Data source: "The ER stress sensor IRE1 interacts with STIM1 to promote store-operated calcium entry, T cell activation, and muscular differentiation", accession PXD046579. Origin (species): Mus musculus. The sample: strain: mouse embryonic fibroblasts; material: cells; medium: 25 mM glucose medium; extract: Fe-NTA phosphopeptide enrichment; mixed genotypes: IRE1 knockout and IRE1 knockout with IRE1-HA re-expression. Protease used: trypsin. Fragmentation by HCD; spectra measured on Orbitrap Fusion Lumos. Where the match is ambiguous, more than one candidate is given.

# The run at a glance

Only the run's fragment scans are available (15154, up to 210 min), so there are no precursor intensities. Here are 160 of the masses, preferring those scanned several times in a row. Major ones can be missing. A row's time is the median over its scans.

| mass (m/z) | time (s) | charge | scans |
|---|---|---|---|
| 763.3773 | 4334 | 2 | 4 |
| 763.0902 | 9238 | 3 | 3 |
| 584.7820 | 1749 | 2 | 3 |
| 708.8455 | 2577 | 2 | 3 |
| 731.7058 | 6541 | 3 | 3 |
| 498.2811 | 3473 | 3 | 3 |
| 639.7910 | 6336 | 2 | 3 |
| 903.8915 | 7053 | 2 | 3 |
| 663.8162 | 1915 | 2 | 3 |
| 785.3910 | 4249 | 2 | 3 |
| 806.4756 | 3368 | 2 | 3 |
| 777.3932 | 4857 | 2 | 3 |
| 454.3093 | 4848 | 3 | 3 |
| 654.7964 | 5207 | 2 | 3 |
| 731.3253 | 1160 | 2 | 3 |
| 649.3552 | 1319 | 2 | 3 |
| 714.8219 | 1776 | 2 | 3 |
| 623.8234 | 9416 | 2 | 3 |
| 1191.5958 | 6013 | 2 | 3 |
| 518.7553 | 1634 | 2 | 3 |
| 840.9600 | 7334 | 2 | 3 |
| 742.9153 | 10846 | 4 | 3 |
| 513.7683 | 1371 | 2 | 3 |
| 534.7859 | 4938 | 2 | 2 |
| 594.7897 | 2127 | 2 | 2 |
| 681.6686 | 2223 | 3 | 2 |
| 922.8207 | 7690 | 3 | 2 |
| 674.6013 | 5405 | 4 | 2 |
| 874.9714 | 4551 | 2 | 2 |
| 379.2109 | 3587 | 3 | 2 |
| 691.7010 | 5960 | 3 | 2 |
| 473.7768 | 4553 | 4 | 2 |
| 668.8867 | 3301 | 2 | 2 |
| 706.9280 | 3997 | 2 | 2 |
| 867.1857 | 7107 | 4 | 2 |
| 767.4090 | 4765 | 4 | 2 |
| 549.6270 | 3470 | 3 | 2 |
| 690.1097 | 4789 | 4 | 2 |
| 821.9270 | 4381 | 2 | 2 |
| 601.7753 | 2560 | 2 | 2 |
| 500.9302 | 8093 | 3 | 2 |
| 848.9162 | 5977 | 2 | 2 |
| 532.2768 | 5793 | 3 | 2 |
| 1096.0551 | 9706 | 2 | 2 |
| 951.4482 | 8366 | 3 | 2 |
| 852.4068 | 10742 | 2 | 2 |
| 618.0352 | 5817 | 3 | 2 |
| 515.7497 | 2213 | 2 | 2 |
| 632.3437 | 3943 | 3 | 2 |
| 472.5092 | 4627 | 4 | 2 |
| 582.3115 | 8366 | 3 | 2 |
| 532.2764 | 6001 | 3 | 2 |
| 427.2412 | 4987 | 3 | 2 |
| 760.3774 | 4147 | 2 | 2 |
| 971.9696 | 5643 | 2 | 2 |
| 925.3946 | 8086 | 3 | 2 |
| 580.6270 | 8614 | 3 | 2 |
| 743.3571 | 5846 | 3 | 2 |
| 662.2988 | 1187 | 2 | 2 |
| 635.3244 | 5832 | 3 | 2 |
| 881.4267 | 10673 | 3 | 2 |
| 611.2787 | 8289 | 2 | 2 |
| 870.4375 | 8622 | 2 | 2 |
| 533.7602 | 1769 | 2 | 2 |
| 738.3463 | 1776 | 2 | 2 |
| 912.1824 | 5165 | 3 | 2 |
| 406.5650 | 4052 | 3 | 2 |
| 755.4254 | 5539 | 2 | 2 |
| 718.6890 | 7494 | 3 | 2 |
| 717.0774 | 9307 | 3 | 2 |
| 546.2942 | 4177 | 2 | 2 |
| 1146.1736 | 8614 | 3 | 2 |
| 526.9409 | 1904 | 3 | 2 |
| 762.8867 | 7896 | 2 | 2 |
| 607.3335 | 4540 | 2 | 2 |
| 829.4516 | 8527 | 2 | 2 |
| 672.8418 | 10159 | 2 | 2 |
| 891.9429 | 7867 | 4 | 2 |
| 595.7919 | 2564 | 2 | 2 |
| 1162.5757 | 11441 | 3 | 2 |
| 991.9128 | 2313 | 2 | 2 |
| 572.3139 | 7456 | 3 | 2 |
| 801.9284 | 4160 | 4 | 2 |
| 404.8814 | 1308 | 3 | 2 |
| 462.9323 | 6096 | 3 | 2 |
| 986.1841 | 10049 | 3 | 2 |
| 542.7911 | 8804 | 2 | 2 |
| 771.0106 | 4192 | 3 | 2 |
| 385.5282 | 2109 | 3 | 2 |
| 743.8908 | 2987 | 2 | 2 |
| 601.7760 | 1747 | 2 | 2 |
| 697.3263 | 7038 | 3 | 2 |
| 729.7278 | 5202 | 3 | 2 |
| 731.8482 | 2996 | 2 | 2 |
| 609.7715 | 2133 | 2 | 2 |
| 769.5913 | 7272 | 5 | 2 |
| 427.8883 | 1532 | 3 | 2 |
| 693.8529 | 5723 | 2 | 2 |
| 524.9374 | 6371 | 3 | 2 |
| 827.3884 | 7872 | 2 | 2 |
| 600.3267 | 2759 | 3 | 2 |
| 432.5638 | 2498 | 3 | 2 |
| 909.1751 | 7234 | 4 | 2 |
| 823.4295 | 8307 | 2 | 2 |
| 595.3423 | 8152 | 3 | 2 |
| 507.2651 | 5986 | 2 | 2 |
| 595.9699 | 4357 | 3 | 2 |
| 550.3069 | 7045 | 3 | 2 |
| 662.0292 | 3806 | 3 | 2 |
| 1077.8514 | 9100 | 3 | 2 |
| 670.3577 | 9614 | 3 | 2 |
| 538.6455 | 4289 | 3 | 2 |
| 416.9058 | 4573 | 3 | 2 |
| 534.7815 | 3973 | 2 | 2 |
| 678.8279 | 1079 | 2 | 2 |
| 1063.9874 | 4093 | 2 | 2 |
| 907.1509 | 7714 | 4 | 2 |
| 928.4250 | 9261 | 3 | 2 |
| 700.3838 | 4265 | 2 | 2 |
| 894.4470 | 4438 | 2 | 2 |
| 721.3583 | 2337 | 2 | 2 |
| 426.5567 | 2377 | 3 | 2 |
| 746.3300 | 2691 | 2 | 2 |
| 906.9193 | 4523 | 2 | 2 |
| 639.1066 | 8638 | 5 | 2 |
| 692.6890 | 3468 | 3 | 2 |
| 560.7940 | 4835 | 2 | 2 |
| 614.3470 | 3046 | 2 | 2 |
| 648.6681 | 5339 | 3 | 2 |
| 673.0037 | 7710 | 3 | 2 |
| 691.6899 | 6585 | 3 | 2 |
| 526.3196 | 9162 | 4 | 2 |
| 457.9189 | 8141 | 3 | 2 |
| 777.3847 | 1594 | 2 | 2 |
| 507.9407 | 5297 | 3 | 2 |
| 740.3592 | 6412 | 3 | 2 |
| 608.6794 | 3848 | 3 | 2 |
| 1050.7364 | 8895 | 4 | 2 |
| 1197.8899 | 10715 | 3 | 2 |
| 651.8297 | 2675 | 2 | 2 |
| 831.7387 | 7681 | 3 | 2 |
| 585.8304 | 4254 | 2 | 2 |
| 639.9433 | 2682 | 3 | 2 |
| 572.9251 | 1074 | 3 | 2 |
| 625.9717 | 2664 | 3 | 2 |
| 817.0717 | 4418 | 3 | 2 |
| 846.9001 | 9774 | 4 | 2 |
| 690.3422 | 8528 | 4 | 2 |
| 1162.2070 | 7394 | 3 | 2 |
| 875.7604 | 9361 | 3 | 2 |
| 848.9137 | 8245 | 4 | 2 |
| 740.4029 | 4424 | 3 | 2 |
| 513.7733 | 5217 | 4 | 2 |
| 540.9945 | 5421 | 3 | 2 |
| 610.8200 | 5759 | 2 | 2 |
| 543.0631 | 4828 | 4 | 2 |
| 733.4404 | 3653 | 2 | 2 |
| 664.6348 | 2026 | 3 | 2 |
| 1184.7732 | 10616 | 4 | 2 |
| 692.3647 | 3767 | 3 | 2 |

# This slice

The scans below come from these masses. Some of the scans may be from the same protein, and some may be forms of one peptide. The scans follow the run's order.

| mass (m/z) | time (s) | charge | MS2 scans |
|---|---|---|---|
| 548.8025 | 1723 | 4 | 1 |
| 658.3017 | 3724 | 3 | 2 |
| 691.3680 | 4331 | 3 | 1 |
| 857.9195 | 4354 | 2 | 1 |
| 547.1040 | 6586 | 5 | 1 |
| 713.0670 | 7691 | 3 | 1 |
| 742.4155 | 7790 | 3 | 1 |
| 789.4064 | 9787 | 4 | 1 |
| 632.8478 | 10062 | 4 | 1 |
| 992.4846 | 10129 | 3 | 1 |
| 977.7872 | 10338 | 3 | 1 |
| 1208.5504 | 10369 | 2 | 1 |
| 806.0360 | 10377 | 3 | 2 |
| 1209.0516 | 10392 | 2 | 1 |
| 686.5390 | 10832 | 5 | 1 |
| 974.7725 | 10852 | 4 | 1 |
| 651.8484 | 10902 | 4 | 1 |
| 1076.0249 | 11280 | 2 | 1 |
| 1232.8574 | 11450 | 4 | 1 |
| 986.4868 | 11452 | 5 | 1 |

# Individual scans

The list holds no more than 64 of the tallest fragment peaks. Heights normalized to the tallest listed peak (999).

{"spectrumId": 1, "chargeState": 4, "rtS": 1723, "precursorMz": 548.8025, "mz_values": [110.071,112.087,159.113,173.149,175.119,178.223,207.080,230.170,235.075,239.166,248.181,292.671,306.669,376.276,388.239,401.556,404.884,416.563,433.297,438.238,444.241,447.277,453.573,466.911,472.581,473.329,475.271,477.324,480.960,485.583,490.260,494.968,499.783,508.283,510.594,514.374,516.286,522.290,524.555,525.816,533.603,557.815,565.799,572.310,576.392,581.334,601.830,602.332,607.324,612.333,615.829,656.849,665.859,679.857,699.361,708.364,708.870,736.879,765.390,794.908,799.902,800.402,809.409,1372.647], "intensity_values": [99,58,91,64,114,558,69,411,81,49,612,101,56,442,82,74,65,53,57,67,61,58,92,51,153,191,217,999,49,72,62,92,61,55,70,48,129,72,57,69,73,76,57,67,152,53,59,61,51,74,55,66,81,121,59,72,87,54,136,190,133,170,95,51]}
Ions assigned:
y1 +K[TMT6plex] 376.28
y2 +T 477.32
y2^2 239.17
y3 +V 576.39
b11^2 765.39
b12-H2O^2 799.90
b12-NH3^2 800.40
immonium R-NH3 112.09
cleaved tag 230.17
Proposed peptide: [TMT6plex]-VEQMLRDELADSVTK[TMT6plex] (unlikely)
Protein: Centrosomal protein of 290 kDa (Cep290, Q6A078), if the peptide is right

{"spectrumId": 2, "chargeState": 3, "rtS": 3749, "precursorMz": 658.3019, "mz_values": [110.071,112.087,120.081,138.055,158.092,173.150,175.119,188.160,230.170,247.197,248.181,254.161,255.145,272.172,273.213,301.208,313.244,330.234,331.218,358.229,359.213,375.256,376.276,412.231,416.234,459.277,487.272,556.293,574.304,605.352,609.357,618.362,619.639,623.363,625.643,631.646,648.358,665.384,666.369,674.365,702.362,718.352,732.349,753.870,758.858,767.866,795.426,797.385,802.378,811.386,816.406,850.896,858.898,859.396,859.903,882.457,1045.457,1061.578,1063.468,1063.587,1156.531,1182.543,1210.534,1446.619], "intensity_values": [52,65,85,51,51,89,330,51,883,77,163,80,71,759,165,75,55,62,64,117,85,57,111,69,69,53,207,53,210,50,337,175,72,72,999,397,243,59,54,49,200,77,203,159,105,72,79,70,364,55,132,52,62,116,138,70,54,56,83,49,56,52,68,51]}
Ions assigned:
y1 +R 175.12
y2 +P 272.17
b1 +[TMT6plex]-E 359.21
b2 +G 416.23
b3 +A 487.27
b4 +S 574.30
b5 +Q 702.36
b6 +N 816.41
b8 +C[Carbamidomethyl]S 1063.47
b9 +F 1210.53
b11^2 +PR 732.35
b12^2 +A 767.87
y1-NH3 158.09
y2-H2O 254.16
y2-NH3 255.15
y4-H3PO4 412.23
y6-H3PO4 665.38
b4-H2O 556.29
b8-H2O 1045.46
b12-H2O^2 758.86
b13-H3PO4^2 802.38
a1 331.22
a3 459.28
a5 674.37
a9 1182.54
parent-H3PO4^3 625.64
immonium R-NH3 112.09
immonium F 120.08
cleaved tag 230.17
Proposed peptide: [TMT6plex]-EGASQNC[Carbamidomethyl]SFPRAS[Phospho]PR (confident)
Protein: Coilin (Coil, Q5SU73)

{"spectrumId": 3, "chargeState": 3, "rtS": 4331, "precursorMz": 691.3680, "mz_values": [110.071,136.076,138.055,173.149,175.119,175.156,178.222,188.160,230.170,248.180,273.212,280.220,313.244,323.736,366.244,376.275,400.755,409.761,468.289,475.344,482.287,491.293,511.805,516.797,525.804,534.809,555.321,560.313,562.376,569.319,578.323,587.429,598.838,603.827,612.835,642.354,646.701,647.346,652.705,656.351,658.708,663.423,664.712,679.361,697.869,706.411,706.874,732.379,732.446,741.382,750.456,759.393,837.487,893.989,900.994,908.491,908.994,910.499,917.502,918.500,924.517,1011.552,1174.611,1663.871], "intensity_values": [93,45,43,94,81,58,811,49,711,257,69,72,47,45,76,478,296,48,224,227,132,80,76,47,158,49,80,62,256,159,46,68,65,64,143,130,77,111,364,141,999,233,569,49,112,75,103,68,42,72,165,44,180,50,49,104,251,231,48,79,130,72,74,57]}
Ions assigned:
y1 +K[TMT6plex] 376.28
y2 +V 475.34
y3 +S 562.38
y4 +T 663.42
y5 +S 750.46
y6 +S 837.49
y7 +S 924.52
y8 +S 1011.55
y9 +Y 1174.61
b1 +[TMT6plex]-K[TMT6plex] 587.43
b3^2 +SG 366.24
y5-H2O 732.45
b4-H3PO4^2 400.76
b5-H3PO4^2 482.29
b6-H3PO4^2 525.80
b7-H3PO4^2 569.32
b8-H3PO4^2 612.84
b9-H3PO4^2 656.35
b10-H3PO4^2 706.87
parent-H3PO4^3 658.71
immonium Y 136.08
cleaved tag 230.17
Proposed peptide: [TMT6plex]-K[TMT6plex]SGS[Phospho]YSSSSTSVK[TMT6plex] (probable)
Protein: Proteinase-activated receptor 2 (F2rl1, P55086)

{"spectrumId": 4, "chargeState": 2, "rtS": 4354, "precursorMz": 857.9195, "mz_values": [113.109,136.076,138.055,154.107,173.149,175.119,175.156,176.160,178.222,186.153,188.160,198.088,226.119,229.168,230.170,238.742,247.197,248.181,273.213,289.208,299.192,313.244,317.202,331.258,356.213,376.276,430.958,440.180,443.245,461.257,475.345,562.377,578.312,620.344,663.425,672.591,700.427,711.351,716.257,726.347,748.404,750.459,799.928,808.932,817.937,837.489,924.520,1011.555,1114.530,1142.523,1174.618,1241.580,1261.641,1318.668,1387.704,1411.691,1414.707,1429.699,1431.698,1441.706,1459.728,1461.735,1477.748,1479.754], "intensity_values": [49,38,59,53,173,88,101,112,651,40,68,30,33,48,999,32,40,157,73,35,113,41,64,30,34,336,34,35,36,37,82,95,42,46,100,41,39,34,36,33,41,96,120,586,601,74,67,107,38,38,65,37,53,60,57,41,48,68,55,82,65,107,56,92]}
Compared with scan 3, this peptide measures about 357.26 Da lighter. Shared peaks include scan 3's y2, y3, y4, y5, y6, y7, y8 and y9.
Ions assigned:
y1 +K[TMT6plex] 376.28
y2 +V 475.35
y3 +S 562.38
y4 +T 663.43
y5 +S 750.46
y6 +S 837.49
y7 +S 924.52
y8 +S 1011.56
y9 +Y 1174.62
y10 +S 1261.64
y11 +G 1318.67
b2-H3PO4 356.21
b3-H3PO4 443.25
b10-H3PO4 1142.52
b11-H3PO4 1241.58
parent-H3PO4^2 808.93
immonium Y 136.08
cleaved tag 230.17
Proposed peptide: [TMT6plex]-S[Phospho]GSYSSSSTSVK[TMT6plex] (probable); else [TMT6plex]-SGS[Phospho]YSSSSTSVK[TMT6plex] (unlikely)
Too few site-determining ions to place the modification firmly.
Protein: Proteinase-activated receptor 2 (F2rl1, P55086)

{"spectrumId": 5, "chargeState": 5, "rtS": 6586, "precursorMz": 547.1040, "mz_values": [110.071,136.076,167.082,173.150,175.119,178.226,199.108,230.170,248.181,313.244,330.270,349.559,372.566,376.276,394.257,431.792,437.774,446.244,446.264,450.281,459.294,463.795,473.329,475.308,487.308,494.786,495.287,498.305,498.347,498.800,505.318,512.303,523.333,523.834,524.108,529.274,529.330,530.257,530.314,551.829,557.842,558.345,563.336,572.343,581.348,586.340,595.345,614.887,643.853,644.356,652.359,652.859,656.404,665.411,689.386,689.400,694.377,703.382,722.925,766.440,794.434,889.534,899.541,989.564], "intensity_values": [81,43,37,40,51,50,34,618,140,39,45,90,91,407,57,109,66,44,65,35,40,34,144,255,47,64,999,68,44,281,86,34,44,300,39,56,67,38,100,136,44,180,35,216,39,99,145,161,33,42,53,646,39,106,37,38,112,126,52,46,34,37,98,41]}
Ions assigned:
y1 +K[TMT6plex] 376.28
y2 +E 505.32
y3^2 +K[TMT6plex] 431.79
y4^2 +S 475.31
y5^2 +P 523.83
y5^3 349.56
b3^2 +[TMT6plex]-AK[TMT6plex]E 394.26
b4^2 +S 437.77
b5 +D 989.56
b5^2 495.29
b6^2 +L 551.83
b7^2 +S 595.35
b8^2 +D 652.86
b9^2 +T 703.38
y2-H2O 487.31
y6-H3PO4^2 558.35
y7-H3PO4^2 614.89
y8-H3PO4^2 665.41
y9-H3PO4^2 722.93
y10-H3PO4^2 766.44
b7-H2O^2 586.34
b8-H2O^2 643.85
b9-H2O^2 694.38
b11-H3PO4^2 794.43
cleaved tag 230.17
b8-H2O^2 13C 644.36
Proposed peptide: [TMT6plex]-AK[TMT6plex]ESDLSDTLS[Phospho]PSK[TMT6plex]EK[TMT6plex] (confident)
Protein: Sarcolemmal membrane-associated protein (Slmap, Q3URD3)

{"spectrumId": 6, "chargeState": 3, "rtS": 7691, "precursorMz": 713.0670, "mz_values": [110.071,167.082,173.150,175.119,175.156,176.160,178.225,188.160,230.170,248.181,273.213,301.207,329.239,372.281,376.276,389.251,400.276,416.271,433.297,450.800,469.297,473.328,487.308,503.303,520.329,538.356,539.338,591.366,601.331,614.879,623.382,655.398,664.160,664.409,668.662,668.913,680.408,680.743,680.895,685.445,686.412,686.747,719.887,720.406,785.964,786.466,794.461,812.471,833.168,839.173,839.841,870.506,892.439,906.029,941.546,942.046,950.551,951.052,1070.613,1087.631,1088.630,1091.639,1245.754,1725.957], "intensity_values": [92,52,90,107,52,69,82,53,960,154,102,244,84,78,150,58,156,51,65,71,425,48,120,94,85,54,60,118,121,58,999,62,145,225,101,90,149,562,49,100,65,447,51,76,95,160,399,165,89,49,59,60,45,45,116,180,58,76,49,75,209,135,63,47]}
Ions assigned:
y1 +K[TMT6plex] 376.28
y2 +G 433.30
y3 +S 520.33
y4 +A 591.37
y5 +E 720.41
y6^2 +K[TMT6plex] 539.34
y8 +PA 1245.75
y8^2 623.38
y9^2 +D 680.90
y11^2 +PL 785.96
b1 +[TMT6plex]-A 301.21
b2 +V 400.28
b6 892.44
y2-NH3 416.27
y3-NH3 503.30
b3-H3PO4 469.30
b6-H3PO4 794.46
a1 273.21
a2 372.28
parent-H3PO4^3 680.41
internal PAK[TMT6plex]E 655.40
cleaved tag 230.17
y11^2 13C 786.47
Proposed peptide: [TMT6plex]-AVS[Phospho]PLDPAK[TMT6plex]EASGK[TMT6plex] (confident)
Protein: AT-rich interactive domain-containing protein 5B (Arid5b, Q8BM75)

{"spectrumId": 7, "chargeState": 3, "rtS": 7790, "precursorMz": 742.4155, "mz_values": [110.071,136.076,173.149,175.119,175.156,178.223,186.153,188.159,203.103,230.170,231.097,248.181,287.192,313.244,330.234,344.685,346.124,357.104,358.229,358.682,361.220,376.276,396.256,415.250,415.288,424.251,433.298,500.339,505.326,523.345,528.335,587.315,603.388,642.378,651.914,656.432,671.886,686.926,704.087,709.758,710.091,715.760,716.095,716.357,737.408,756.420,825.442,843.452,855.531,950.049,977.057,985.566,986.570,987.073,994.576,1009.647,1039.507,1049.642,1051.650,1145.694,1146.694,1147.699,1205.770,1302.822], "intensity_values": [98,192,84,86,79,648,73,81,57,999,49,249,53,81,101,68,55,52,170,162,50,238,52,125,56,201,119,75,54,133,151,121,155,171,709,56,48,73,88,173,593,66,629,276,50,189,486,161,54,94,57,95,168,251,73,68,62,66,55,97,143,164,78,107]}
Ions assigned:
y1 +K[TMT6plex] 376.28
y2 +F 523.35
y4 +K[TMT6plex]E 1009.65
y4^2 505.33
y6 +PV 1205.77
y6^2 603.39
y7 +P 1302.82
y7^2 651.91
b1 +[TMT6plex]-Q 358.23
b2 +G 415.25
b3 +L 528.34
b4 +N 642.38
b5 +N 756.42
b6-H3PO4 825.44
a1 330.23
a3 500.34
parent-H3PO4^3 709.76
cleaved tag 230.17
Proposed peptide: [TMT6plex]-QGLNNS[Phospho]PPVK[TMT6plex]EFK[TMT6plex] (confident)
Protein: Tuberin (Tsc2, Q61037)

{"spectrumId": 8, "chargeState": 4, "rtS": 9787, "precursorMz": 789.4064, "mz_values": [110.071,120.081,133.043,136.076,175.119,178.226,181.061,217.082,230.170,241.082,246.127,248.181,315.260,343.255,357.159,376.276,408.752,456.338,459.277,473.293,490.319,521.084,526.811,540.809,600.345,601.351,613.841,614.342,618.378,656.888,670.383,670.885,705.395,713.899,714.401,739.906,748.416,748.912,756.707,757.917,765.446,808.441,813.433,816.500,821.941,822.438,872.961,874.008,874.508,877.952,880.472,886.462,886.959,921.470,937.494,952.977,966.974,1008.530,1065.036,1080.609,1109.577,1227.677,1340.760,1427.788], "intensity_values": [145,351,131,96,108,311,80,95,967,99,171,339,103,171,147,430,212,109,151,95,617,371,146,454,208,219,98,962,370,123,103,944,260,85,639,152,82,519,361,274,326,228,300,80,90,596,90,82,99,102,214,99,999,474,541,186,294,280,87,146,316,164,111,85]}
Ions assigned:
y1 +K[TMT6plex] 376.28
y2 +N 490.32
y3 +Q 618.38
y4 +F 765.45
y5 +D 880.47
y6 +G 937.49
y7 +A 1008.53
y8 +T 1109.58
b3 +[TMT6plex]-NK[TMT6plex]D 816.50
b3^2 408.75
b4^2 +T 459.28
b5 +Y 1080.61
b5^2 540.81
b6 +F 1227.68
b6^2 614.34
b7 +L 1340.76
b7^2 670.89
b8 +S 1427.79
b8^2 714.40
b9^2 +S 757.92
b10^2 +E 822.44
b11^2 +E 886.96
b12^2 +C[Carbamidomethyl] 966.97
y2-NH3 473.29
y3-NH3 601.35
y4-NH3 748.42
b8-H2O^2 705.40
b9-H2O^2 748.91
b10-H2O^2 813.43
b11-H2O^2 877.95
b14-H2O^2 1065.04
internal DT 217.08
immonium F 120.08
immonium C(cam) 133.04
immonium Y 136.08
cleaved tag 230.17
Proposed peptide: [TMT6plex]-NK[TMT6plex]DTYFLSSEEC[Carbamidomethyl]ITAGDFQNK[TMT6plex] (confident)
Protein: Nuclear protein localization protein 4 homolog (Nploc4, P60670)

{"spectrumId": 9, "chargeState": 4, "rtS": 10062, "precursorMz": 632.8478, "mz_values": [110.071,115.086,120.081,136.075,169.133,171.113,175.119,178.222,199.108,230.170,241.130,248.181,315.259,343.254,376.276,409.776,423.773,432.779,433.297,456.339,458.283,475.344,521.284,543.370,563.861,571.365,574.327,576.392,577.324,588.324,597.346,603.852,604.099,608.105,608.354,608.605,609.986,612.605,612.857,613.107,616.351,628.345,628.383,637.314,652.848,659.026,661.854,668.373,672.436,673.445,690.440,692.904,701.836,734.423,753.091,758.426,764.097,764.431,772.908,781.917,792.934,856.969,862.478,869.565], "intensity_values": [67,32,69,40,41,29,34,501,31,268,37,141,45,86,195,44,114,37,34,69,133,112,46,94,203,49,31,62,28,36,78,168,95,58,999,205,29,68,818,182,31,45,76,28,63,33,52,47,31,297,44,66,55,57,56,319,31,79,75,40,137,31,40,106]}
Ions assigned:
y1 +K[TMT6plex] 376.28
y2 +V 475.34
y3 +T 576.39
y4 +P 673.45
y6 +PV 869.57
y8^2 +TR 563.86
y9^2 +E 628.38
y10^2 +E 692.90
y11^2 +M 758.43
b1 +[TMT6plex]-L 343.25
b2 +L 456.34
b3 +S 543.37
b4 +F 690.44
b5^2 +R 423.77
b8^2 +S[Phospho]ME 637.31
b9^2 +E 701.84
y12-H3PO4^2 792.93
b6-H3PO4^2 458.28
b8-H3PO4^2 588.32
b9-H3PO4^2 652.85
a1 315.26
parent-H3PO4^4 608.35
parent-H2O^4 628.35
internal PT-CO 171.11
internal PT 199.11
immonium F 120.08
cleaved tag 230.17
parent-H3PO4^4 13C 608.61
Proposed peptide: [TMT6plex]-LLSFRS[Phospho]MEETRPVPTVK[TMT6plex] (confident)
Protein: Zinc finger ZZ-type and EF-hand domain-containing protein 1 (Zzef1, Q5SSH7)

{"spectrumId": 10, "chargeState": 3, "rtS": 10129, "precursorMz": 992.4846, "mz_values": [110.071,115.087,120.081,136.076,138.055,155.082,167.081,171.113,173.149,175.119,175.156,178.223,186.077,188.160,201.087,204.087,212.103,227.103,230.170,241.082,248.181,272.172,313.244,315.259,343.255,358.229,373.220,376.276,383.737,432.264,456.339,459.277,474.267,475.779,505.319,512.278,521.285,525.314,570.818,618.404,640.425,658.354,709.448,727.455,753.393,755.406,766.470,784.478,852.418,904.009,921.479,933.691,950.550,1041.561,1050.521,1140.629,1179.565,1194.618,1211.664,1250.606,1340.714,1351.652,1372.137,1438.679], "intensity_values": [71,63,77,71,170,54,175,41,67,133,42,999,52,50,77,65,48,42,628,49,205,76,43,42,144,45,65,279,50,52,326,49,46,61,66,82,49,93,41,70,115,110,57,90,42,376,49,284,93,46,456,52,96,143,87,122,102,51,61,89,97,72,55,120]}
Ions assigned:
y1 +R 175.12
y3 +PT 373.22
y4 +T 474.27
y6 +PS 658.35
y7 +P 755.41
b1 +[TMT6plex]-L 343.26
b2 +L 456.34
b4 +PS 640.43
b5 +S 727.46
b6 +G 784.48
b8 +PC[Carbamidomethyl] 1041.56
b9 +V 1140.63
b10 +A 1211.66
b11 +E 1340.71
y9-H3PO4 921.48
y10-H3PO4 1050.52
y11-H3PO4 1179.57
y12-H3PO4 1250.61
y13-H3PO4 1351.65
y14-H3PO4 1438.68
b5-H2O 709.45
b6-H2O 766.47
a1 315.26
internal GP 155.08
internal VA 171.11
internal AE 201.09
internal EP 227.10
cleaved tag 230.17
Proposed peptide: [TMT6plex]-LLPSSGPC[Carbamidomethyl]VAEVSTAEEPS[Phospho]PPSTPTR (confident)
Protein: Zinc finger ZZ-type and EF-hand domain-containing protein 1 (Zzef1, Q5SSH7)

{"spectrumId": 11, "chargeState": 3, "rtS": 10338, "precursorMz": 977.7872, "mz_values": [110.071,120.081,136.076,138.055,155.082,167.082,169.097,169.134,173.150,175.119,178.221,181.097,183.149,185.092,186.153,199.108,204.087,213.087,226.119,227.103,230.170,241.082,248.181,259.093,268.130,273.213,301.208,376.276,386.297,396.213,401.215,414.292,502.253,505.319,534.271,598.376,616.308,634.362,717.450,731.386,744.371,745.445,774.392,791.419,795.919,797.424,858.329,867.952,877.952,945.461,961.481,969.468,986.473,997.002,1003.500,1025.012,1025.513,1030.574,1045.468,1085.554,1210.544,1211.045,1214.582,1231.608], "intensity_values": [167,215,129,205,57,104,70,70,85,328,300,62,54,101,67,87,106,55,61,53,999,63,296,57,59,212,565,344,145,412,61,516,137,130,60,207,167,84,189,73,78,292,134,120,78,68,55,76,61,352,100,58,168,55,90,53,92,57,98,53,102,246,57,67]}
Ions assigned:
y1 +R 175.12
y4 +EMV 534.27
y6 +TR 791.42
y6^2 396.21
y8 +PD 1003.50
y8^2 502.25
y10 +VE 1231.61
y10^2 616.31
b1 +[TMT6plex]-A 301.21
b2 +L 414.29
b4 +PS 598.38
b5 +F 745.45
b8 +PTS 1030.57
y6-NH3 774.39
y8-NH3 986.47
y10-NH3 1214.58
y21-H3PO4^2 1210.54
a1 273.21
a2 386.30
a5 717.45
internal PS-H2O 167.08
internal PT-H2O 181.10
internal PS 185.09
internal PT 199.11
internal PD 213.09
internal EP 227.10
immonium F 120.08
cleaved tag 230.17
y21-H3PO4^2 13C 1211.05
Proposed peptide: [TMT6plex]-ALPSFPTSEC[Carbamidomethyl]VS[Phospho]DVEPDTREMVR (possible); else [TMT6plex]-ALPSFPTS[Phospho]EC[Carbamidomethyl]VSDVEPDTREMVR (unlikely); else [TMT6plex]-ALPSFPT[Phospho]SEC[Carbamidomethyl]VSDVEPDTREMVR (unlikely)
Too few site-determining ions to place the modification firmly.
Protein: ATP-dependent RNA helicase DDX54 (Ddx54, Q8K4L0)

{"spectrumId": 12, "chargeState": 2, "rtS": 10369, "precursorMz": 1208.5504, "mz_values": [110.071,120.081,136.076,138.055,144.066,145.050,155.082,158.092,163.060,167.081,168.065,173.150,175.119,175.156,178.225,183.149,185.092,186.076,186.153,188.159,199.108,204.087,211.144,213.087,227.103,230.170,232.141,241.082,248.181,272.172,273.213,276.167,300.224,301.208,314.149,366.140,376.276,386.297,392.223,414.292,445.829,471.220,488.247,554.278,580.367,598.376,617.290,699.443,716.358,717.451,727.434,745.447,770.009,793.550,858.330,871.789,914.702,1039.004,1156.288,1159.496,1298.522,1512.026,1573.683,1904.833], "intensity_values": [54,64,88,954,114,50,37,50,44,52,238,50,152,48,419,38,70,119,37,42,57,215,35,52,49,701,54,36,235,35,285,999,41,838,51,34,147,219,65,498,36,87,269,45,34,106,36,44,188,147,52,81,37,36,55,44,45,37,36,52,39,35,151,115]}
Ions assigned:
y1 +R 175.12
y2 +T 276.17
y4 +PD 488.25
y5 +E 617.29
y6 +V 716.36
b1 +[TMT6plex]-A 301.21
b2 +L 414.29
b4 +PS 598.38
b5 +F 745.45
y1-NH3 158.09
y4-NH3 471.22
y10-H3PO4 1159.50
y14-H3PO4 1573.68
y17-H3PO4 1904.83
b4-H2O 580.37
b5-H2O 727.43
a1 273.21
a2 386.30
a5 717.45
internal PS-H2O 167.08
internal LP-CO 183.15
internal PS 185.09
internal PT 199.11
internal LP 211.14
internal PD 213.09
internal EP 227.10
immonium F 120.08
cleaved tag 230.17
Proposed peptide: [TMT6plex]-ALPSFPTSEC[Carbamidomethyl]VS[Phospho]DVEPDTR (likely); else [TMT6plex]-ALPSFPTS[Phospho]EC[Carbamidomethyl]VSDVEPDTR (unlikely); else [TMT6plex]-ALPSFPT[Phospho]SEC[Carbamidomethyl]VSDVEPDTR (unlikely)
Too few site-determining ions to place the modification firmly.
Protein: ATP-dependent RNA helicase DDX54 (Ddx54, Q8K4L0)

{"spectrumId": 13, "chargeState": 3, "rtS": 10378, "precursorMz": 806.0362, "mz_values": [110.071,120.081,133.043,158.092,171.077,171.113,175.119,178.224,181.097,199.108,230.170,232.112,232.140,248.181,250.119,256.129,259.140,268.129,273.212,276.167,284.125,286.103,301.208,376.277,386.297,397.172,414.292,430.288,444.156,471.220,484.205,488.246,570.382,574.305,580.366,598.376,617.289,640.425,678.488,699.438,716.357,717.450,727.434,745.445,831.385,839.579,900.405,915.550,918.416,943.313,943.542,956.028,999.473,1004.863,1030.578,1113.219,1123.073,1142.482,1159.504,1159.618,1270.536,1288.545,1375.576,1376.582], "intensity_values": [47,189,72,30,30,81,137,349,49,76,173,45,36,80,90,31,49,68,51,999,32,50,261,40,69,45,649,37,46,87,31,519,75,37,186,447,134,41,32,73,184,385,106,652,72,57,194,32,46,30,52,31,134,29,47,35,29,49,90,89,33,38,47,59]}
Ions assigned:
y1 +R 175.12
y2 +T 276.17
y4 +PD 488.25
y5 +E 617.29
y6 +V 716.36
y7 +D 831.39
b1 +[TMT6plex]-A 301.21
b2 +L 414.29
b4 +PS 598.38
b5 +F 745.45
b7 +PT 943.54
b8 +S 1030.58
b9 +E 1159.62
y1-NH3 158.09
y2-NH3 259.14
y4-NH3 471.22
y8-H3PO4 900.41
y9-H3PO4 999.47
y10-H3PO4 1159.50
y11-H3PO4 1288.55
y12-H3PO4 1375.58
b4-H2O 580.37
b5-H2O 727.43
a1 273.21
a2 386.30
a4 570.38
a5 717.45
a7 915.55
internal PT-CO 171.11
internal PT-H2O 181.10
internal PT 199.11
immonium F 120.08
immonium C(cam) 133.04
cleaved tag 230.17
y12-H3PO4 13C 1376.58
Proposed peptide: [TMT6plex]-ALPSFPTSEC[Carbamidomethyl]VS[Phospho]DVEPDTR (confident)
Protein: ATP-dependent RNA helicase DDX54 (Ddx54, Q8K4L0)

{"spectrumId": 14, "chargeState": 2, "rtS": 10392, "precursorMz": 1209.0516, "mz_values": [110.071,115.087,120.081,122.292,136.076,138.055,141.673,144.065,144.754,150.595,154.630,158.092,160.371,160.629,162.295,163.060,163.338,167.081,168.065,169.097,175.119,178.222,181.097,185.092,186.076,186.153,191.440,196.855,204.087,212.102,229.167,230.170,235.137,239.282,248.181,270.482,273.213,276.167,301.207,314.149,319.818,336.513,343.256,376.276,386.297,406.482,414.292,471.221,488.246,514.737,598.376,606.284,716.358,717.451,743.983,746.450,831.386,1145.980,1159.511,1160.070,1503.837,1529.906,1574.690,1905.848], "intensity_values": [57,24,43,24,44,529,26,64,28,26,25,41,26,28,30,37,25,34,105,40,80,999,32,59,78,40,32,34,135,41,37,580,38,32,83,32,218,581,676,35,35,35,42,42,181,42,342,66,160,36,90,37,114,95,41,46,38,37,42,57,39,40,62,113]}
Ions assigned:
y1 +R 175.12
y2 +T 276.17
y4 +PD 488.25
y6 +VE 716.36
y7 +D 831.39
b1 +[TMT6plex]-A 301.21
b2 +L 414.29
b4 +PS 598.38
y1-NH3 158.09
y4-NH3 471.22
y10-H3PO4 1159.51
a1 273.21
a2 386.30
immonium F 120.08
cleaved tag 230.17
Proposed peptide: [TMT6plex]-ALPSFPTSEC[Carbamidomethyl]VS[Phospho]DVEPDTR selected as M+1 (likely); else [TMT6plex]-ALPSFPTS[Phospho]EC[Carbamidomethyl]VSDVEPDTR selected as M+1 (unlikely); else [TMT6plex]-ALPSFPT[Phospho]SEC[Carbamidomethyl]VSDVEPDTR selected as M+1 (unlikely)
Too few site-determining ions to place the modification firmly.
Protein: ATP-dependent RNA helicase DDX54 (Ddx54, Q8K4L0)

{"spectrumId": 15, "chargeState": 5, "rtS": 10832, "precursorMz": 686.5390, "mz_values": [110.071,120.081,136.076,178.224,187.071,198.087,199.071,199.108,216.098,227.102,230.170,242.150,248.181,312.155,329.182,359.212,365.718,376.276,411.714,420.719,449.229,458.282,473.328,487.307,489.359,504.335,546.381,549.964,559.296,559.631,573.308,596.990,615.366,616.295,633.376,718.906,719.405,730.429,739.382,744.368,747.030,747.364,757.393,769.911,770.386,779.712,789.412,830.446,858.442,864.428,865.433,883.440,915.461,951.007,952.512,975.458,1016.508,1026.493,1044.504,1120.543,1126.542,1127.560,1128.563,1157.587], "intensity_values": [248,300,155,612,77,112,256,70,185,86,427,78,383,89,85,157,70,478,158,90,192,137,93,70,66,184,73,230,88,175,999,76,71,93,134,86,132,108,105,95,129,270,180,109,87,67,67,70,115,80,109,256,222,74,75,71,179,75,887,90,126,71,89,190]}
Ions assigned:
y1 +K[TMT6plex] 376.28
y2 +Q 504.34
b1 +[TMT6plex]-E 359.21
b5 883.44
b19^2 1157.59
y2-NH3 487.31
y5-NH3 730.43
y5-NH3^2 365.72
b5-H2O 865.43
immonium F 120.08
cleaved tag 230.17
Proposed peptide: [TMT6plex]-EEFFTTSSC[Carbamidomethyl]AGRILLLDGST[Phospho]EGSGVQK[TMT6plex] selected as M+1 (unlikely)

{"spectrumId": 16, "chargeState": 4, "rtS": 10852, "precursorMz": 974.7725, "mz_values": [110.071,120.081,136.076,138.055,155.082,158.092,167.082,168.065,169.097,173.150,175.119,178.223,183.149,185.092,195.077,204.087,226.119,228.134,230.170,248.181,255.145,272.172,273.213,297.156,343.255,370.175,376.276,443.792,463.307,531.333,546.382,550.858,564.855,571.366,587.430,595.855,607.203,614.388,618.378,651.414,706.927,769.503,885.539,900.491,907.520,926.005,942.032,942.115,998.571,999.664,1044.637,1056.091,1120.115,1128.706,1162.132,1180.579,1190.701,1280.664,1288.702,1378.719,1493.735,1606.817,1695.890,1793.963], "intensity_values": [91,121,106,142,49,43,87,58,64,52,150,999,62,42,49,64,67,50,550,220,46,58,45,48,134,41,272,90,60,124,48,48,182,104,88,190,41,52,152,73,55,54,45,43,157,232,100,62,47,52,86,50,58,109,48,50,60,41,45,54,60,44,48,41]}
Ions assigned:
y1 +R 175.12
y2 +P 272.17
y9^2 531.33
y10 +E 1190.70
y10^2 595.86
y16^2 907.52
b1 +[TMT6plex]-K[TMT6plex] 587.43
b4^2 +IGE 443.79
b5 +L 999.66
b6 +E 1128.71
b6^2 564.86
b7^2 +V 614.39
b9^2 +GQ 706.93
y1-NH3 158.09
y2-NH3 255.15
y9-NH3 1044.64
y11-NH3 1288.70
y17-H3PO4^2 942.03
y18-H3PO4^2 998.57
y20-H3PO4^2 1120.12
cleaved tag 230.17
Proposed peptide: [TMT6plex]-K[TMT6plex]IGELEVGQM[Oxidation]ENIS[Phospho]PGQIIDEPIRPVNIPR (probable)
Protein: Unconventional myosin-Va (Myo5a, Q99104)

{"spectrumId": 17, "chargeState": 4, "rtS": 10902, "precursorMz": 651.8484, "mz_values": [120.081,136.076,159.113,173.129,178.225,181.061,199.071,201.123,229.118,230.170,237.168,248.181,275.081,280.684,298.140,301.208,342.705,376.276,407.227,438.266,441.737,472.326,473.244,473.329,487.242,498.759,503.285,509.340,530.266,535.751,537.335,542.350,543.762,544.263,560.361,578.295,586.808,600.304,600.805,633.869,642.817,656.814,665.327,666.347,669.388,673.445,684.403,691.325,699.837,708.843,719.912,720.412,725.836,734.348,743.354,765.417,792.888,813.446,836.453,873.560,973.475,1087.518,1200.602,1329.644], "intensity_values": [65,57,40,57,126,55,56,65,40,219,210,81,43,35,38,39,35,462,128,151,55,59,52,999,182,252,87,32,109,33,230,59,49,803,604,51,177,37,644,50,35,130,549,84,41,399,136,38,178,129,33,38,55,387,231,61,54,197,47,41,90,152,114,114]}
Ions assigned:
y1 +K[TMT6plex] 376.28
y2 +P 473.33
y2^2 237.17
y3 +S 560.36
y3^2 280.68
y4 +I 673.45
y6 +SI 873.56
b1 +[TMT6plex]-A 301.21
b2 +H 438.27
b3 +V 537.34
b4 +F 684.40
b4^2 342.71
b5 +E 813.45
b5^2 407.23
b6 +C[Carbamidomethyl] 973.48
b6^2 487.24
b7 +N 1087.52
b7^2 544.26
b8 +L 1200.60
b8^2 600.81
b9 +E 1329.64
b9^2 665.33
b10^2 +S 708.84
y3-H2O 542.35
b7-NH3^2 535.75
b9-NH3^2 656.81
b10-H2O^2 699.84
b11-H2O^2 743.35
b12-H2O^2 792.89
a3 509.34
internal SI-CO 173.13
internal SI 201.12
internal VE 229.12
internal C[Carbamidomethyl]N 275.08
immonium F 120.08
cleaved tag 230.17
Proposed peptide: [TMT6plex]-AHVFEC[Carbamidomethyl]NLESSVESIISPK[TMT6plex] (confident)
Protein: Double-strand-break repair protein rad21 homolog (Rad21, Q61550)

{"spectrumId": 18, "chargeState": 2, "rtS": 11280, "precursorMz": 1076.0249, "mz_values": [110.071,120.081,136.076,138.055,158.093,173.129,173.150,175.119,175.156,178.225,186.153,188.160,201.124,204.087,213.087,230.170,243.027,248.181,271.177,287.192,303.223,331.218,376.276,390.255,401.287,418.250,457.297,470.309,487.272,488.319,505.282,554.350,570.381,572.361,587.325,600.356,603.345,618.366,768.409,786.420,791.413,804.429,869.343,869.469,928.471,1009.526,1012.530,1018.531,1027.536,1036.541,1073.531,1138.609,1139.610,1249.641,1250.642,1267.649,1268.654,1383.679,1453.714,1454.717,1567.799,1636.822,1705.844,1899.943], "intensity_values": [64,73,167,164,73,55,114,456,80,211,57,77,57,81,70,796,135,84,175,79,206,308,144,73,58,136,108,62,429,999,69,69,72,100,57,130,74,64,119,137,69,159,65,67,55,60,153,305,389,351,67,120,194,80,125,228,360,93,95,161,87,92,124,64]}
Ions assigned:
y1 +R 175.12
y3 +IL 401.29
y4 +S 488.32
y5 +D 603.35
y10 1138.61
y11 +E 1267.65
y13 +AD 1453.71
b1 +[TMT6plex]-T 331.22
b2 +S 418.25
y1-NH3 158.09
y2-NH3 271.18
y4-H2O 470.31
y11-H2O 1249.64
b3-H3PO4 487.27
b4-H3PO4 600.36
b6-H3PO4 786.42
b9-H3PO4 1073.53
a1 303.22
a2 390.26
internal SI-CO 173.13
internal SI 201.12
immonium Y 136.08
cleaved tag 230.17
y13 13C 1454.72
Proposed peptide: [TMT6plex]-TSS[Phospho]IADEGTYTLDSILR (probable)
Protein: Unconventional myosin-Va (Myo5a, Q99104)

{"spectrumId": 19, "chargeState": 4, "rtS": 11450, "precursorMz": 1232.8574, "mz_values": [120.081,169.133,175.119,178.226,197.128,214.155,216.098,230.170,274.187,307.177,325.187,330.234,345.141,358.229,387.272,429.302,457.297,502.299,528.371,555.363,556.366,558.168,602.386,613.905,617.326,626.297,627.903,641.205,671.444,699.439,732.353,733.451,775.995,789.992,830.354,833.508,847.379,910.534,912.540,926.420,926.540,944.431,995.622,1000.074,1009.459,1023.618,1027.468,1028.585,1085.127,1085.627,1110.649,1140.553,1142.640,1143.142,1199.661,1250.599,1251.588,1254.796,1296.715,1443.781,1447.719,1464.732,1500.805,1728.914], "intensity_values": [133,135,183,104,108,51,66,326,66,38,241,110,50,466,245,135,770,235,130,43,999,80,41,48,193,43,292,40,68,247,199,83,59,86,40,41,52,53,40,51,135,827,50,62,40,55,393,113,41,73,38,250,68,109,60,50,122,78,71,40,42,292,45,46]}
Ions assigned:
y1 +R 175.12
y2 +V 274.19
y3 +I 387.27
y4 +D 502.30
y5 +D 617.33
y6 +D 732.35
y7 +D 847.38
y8 +P 944.43
y17^2 1027.47
b1 +[TMT6plex]-Q 358.23
b2 +V 457.30
b3 +V 556.37
b7 1254.80
b7^2 627.90
b9^2 +PN 733.45
b10^2 +I 789.99
b11^2 +S 833.51
b13^2 +GE 926.54
b14^2 +F 1000.07
b15^2 +G 1028.59
b16^2 +L 1085.13
b17^2 +D 1142.64
b18^2 +N 1199.66
y7-NH3 830.35
y8-H2O 926.42
y10-H3PO4 1140.55
y13-H3PO4 1464.73
a1 330.23
a2 429.30
a3 528.37
internal VP-CO 169.13
internal VP 197.13
internal SQ 216.10
internal PNI 325.19
internal TNE 345.14
internal PDDDD 558.17
internal PFK[TMT6plex] 602.39
internal PPFK[TMT6plex] 699.44
internal PPFK[TMT6plex]PN 910.53
immonium F 120.08
cleaved tag 230.17
b16^2 13C 1085.63
b17^2 13C 1143.14
Proposed peptide: [TMT6plex]-QVVPPFK[TMT6plex]PNISGEFGLDNFDSQFTNEPVQLT[Phospho]PDDDDIVR (confident)
Protein: Protein kinase C iota type (Prkci, Q62074)

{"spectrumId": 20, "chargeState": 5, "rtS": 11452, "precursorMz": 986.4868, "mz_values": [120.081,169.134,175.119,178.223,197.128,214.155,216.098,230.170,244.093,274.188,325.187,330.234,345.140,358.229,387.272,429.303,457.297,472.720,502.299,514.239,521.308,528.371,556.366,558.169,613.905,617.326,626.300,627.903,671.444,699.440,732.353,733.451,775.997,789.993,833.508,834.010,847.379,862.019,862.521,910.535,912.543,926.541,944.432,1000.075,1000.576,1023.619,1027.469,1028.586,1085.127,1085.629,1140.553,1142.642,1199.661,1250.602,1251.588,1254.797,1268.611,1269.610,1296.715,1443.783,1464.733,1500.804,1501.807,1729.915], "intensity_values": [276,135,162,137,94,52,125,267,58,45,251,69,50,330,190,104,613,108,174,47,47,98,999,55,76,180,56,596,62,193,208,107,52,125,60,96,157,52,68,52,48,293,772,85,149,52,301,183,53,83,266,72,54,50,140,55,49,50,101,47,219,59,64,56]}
Same neutral mass as scan 19, in a different charge state and at about the same time. The peaks in common include scan 19's y2, y3, y4, y5, y6, y7, y8 and y17^2.
Ions assigned:
y1 +R 175.12
y2 +V 274.19
y3 +I 387.27
y4 +D 502.30
y5 +D 617.33
y6 +D 732.35
y7 +D 847.38
y8 +P 944.43
y8^2 472.72
y17^2 1027.47
b1 +[TMT6plex]-Q 358.23
b2 +V 457.30
b3 +V 556.37
b7 1254.80
b7^2 627.90
b9^2 +PN 733.45
b10^2 +I 789.99
b11^2 +S 833.51
b12^2 +G 862.02
b13^2 +E 926.54
b14^2 +F 1000.08
b15^2 +G 1028.59
b16^2 +L 1085.13
b17^2 +D 1142.64
b18^2 +N 1199.66
y9-H3PO4^2 514.24
y10-H3PO4 1140.55
y11-H3PO4 1268.61
y13-H3PO4 1464.73
a1 330.23
a2 429.30
a3 528.37
internal VP-CO 169.13
internal VP 197.13
internal SQ 216.10
internal NE 244.09
internal PNI 325.19
internal TNE 345.14
internal PDDDD 558.17
internal PPFK[TMT6plex] 699.44
internal PPFK[TMT6plex]PN 910.54
immonium F 120.08
cleaved tag 230.17
b11^2 13C 834.01
b12^2 13C 862.52
b14^2 13C 1000.58
b16^2 13C 1085.63
y11-H3PO4 13C 1269.61
Proposed peptide: [TMT6plex]-QVVPPFK[TMT6plex]PNISGEFGLDNFDSQFTNEPVQLT[Phospho]PDDDDIVR (confident)
Protein: Protein kinase C iota type (Prkci, Q62074)

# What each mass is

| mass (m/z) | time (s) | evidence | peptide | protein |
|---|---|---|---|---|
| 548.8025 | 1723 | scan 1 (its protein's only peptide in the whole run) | [TMT6plex]-VEQMLRDELADSVTK[TMT6plex] (only a guess) | Cep290, if the peptide is right (rests on one peptide) |
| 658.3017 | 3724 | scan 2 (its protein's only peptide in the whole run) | [TMT6plex]-EGASQNC[Carbamidomethyl]SFPRAS[Phospho]PR | Coil (rests on one peptide) |
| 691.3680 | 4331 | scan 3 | [TMT6plex]-K[TMT6plex]SGS[Phospho]YSSSSTSVK[TMT6plex] | F2rl1 |
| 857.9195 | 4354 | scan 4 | [TMT6plex]-S[Phospho]GSYSSSSTSVK[TMT6plex] (site uncertain) | F2rl1 |
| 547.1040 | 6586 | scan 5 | [TMT6plex]-AK[TMT6plex]ESDLSDTLS[Phospho]PSK[TMT6plex]EK[TMT6plex] | Slmap |
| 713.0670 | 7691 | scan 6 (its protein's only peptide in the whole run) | [TMT6plex]-AVS[Phospho]PLDPAK[TMT6plex]EASGK[TMT6plex] | Arid5b (rests on one peptide) |
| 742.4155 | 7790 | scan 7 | [TMT6plex]-QGLNNS[Phospho]PPVK[TMT6plex]EFK[TMT6plex] | Tsc2 |
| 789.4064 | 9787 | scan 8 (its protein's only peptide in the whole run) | [TMT6plex]-NK[TMT6plex]DTYFLSSEEC[Carbamidomethyl]ITAGDFQNK[TMT6plex] | Nploc4 (rests on one peptide) |
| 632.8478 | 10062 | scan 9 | [TMT6plex]-LLSFRS[Phospho]MEETRPVPTVK[TMT6plex] | Zzef1 |
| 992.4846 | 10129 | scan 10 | [TMT6plex]-LLPSSGPC[Carbamidomethyl]VAEVSTAEEPS[Phospho]PPSTPTR | Zzef1 |
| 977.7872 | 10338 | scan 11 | [TMT6plex]-ALPSFPTSEC[Carbamidomethyl]VS[Phospho]DVEPDTREMVR (site uncertain) | Ddx54 |
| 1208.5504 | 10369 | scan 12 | [TMT6plex]-ALPSFPTSEC[Carbamidomethyl]VS[Phospho]DVEPDTR (site uncertain) | Ddx54 |
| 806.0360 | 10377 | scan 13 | [TMT6plex]-ALPSFPTSEC[Carbamidomethyl]VS[Phospho]DVEPDTR | Ddx54 |
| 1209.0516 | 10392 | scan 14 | [TMT6plex]-ALPSFPTSEC[Carbamidomethyl]VS[Phospho]DVEPDTR selected as M+1 (site uncertain) | Ddx54 |
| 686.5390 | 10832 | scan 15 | [TMT6plex]-EEFFTTSSC[Carbamidomethyl]AGRILLLDGST[Phospho]EGSGVQK[TMT6plex] selected as M+1 (only a guess) | - |
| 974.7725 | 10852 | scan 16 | [TMT6plex]-K[TMT6plex]IGELEVGQM[Oxidation]ENIS[Phospho]PGQIIDEPIRPVNIPR | Myo5a |
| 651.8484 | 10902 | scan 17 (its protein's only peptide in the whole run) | [TMT6plex]-AHVFEC[Carbamidomethyl]NLESSVESIISPK[TMT6plex] | Rad21 (rests on one peptide) |
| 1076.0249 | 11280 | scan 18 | [TMT6plex]-TSS[Phospho]IADEGTYTLDSILR | Myo5a |
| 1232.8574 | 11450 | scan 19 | [TMT6plex]-QVVPPFK[TMT6plex]PNISGEFGLDNFDSQFTNEPVQLT[Phospho]PDDDDIVR | Prkci |
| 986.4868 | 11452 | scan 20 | [TMT6plex]-QVVPPFK[TMT6plex]PNISGEFGLDNFDSQFTNEPVQLT[Phospho]PDDDDIVR | Prkci |

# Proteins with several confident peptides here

- Scans 3 and 4: 2 peptides of Proteinase-activated receptor 2 (F2rl1, P55086). These scans cover residues 384-396 of its 399 residues.
- Scans 9 and 10: 2 peptides of Zinc finger ZZ-type and EF-hand domain-containing protein 1 (Zzef1, Q5SSH7). These scans cover residues 1497-1522 and 1533-1549 of its 2924 residues.
- Scans 11, 12, 13 and 14: 2 peptides of ATP-dependent RNA helicase DDX54 (Ddx54, Q8K4L0). These scans cover residues 63-85 of its 874 residues.
- Scans 16 and 18: 2 peptides of Unconventional myosin-Va (Myo5a, Q99104). These scans cover residues 1437-1466 and 1648-1664 of its 1853 residues.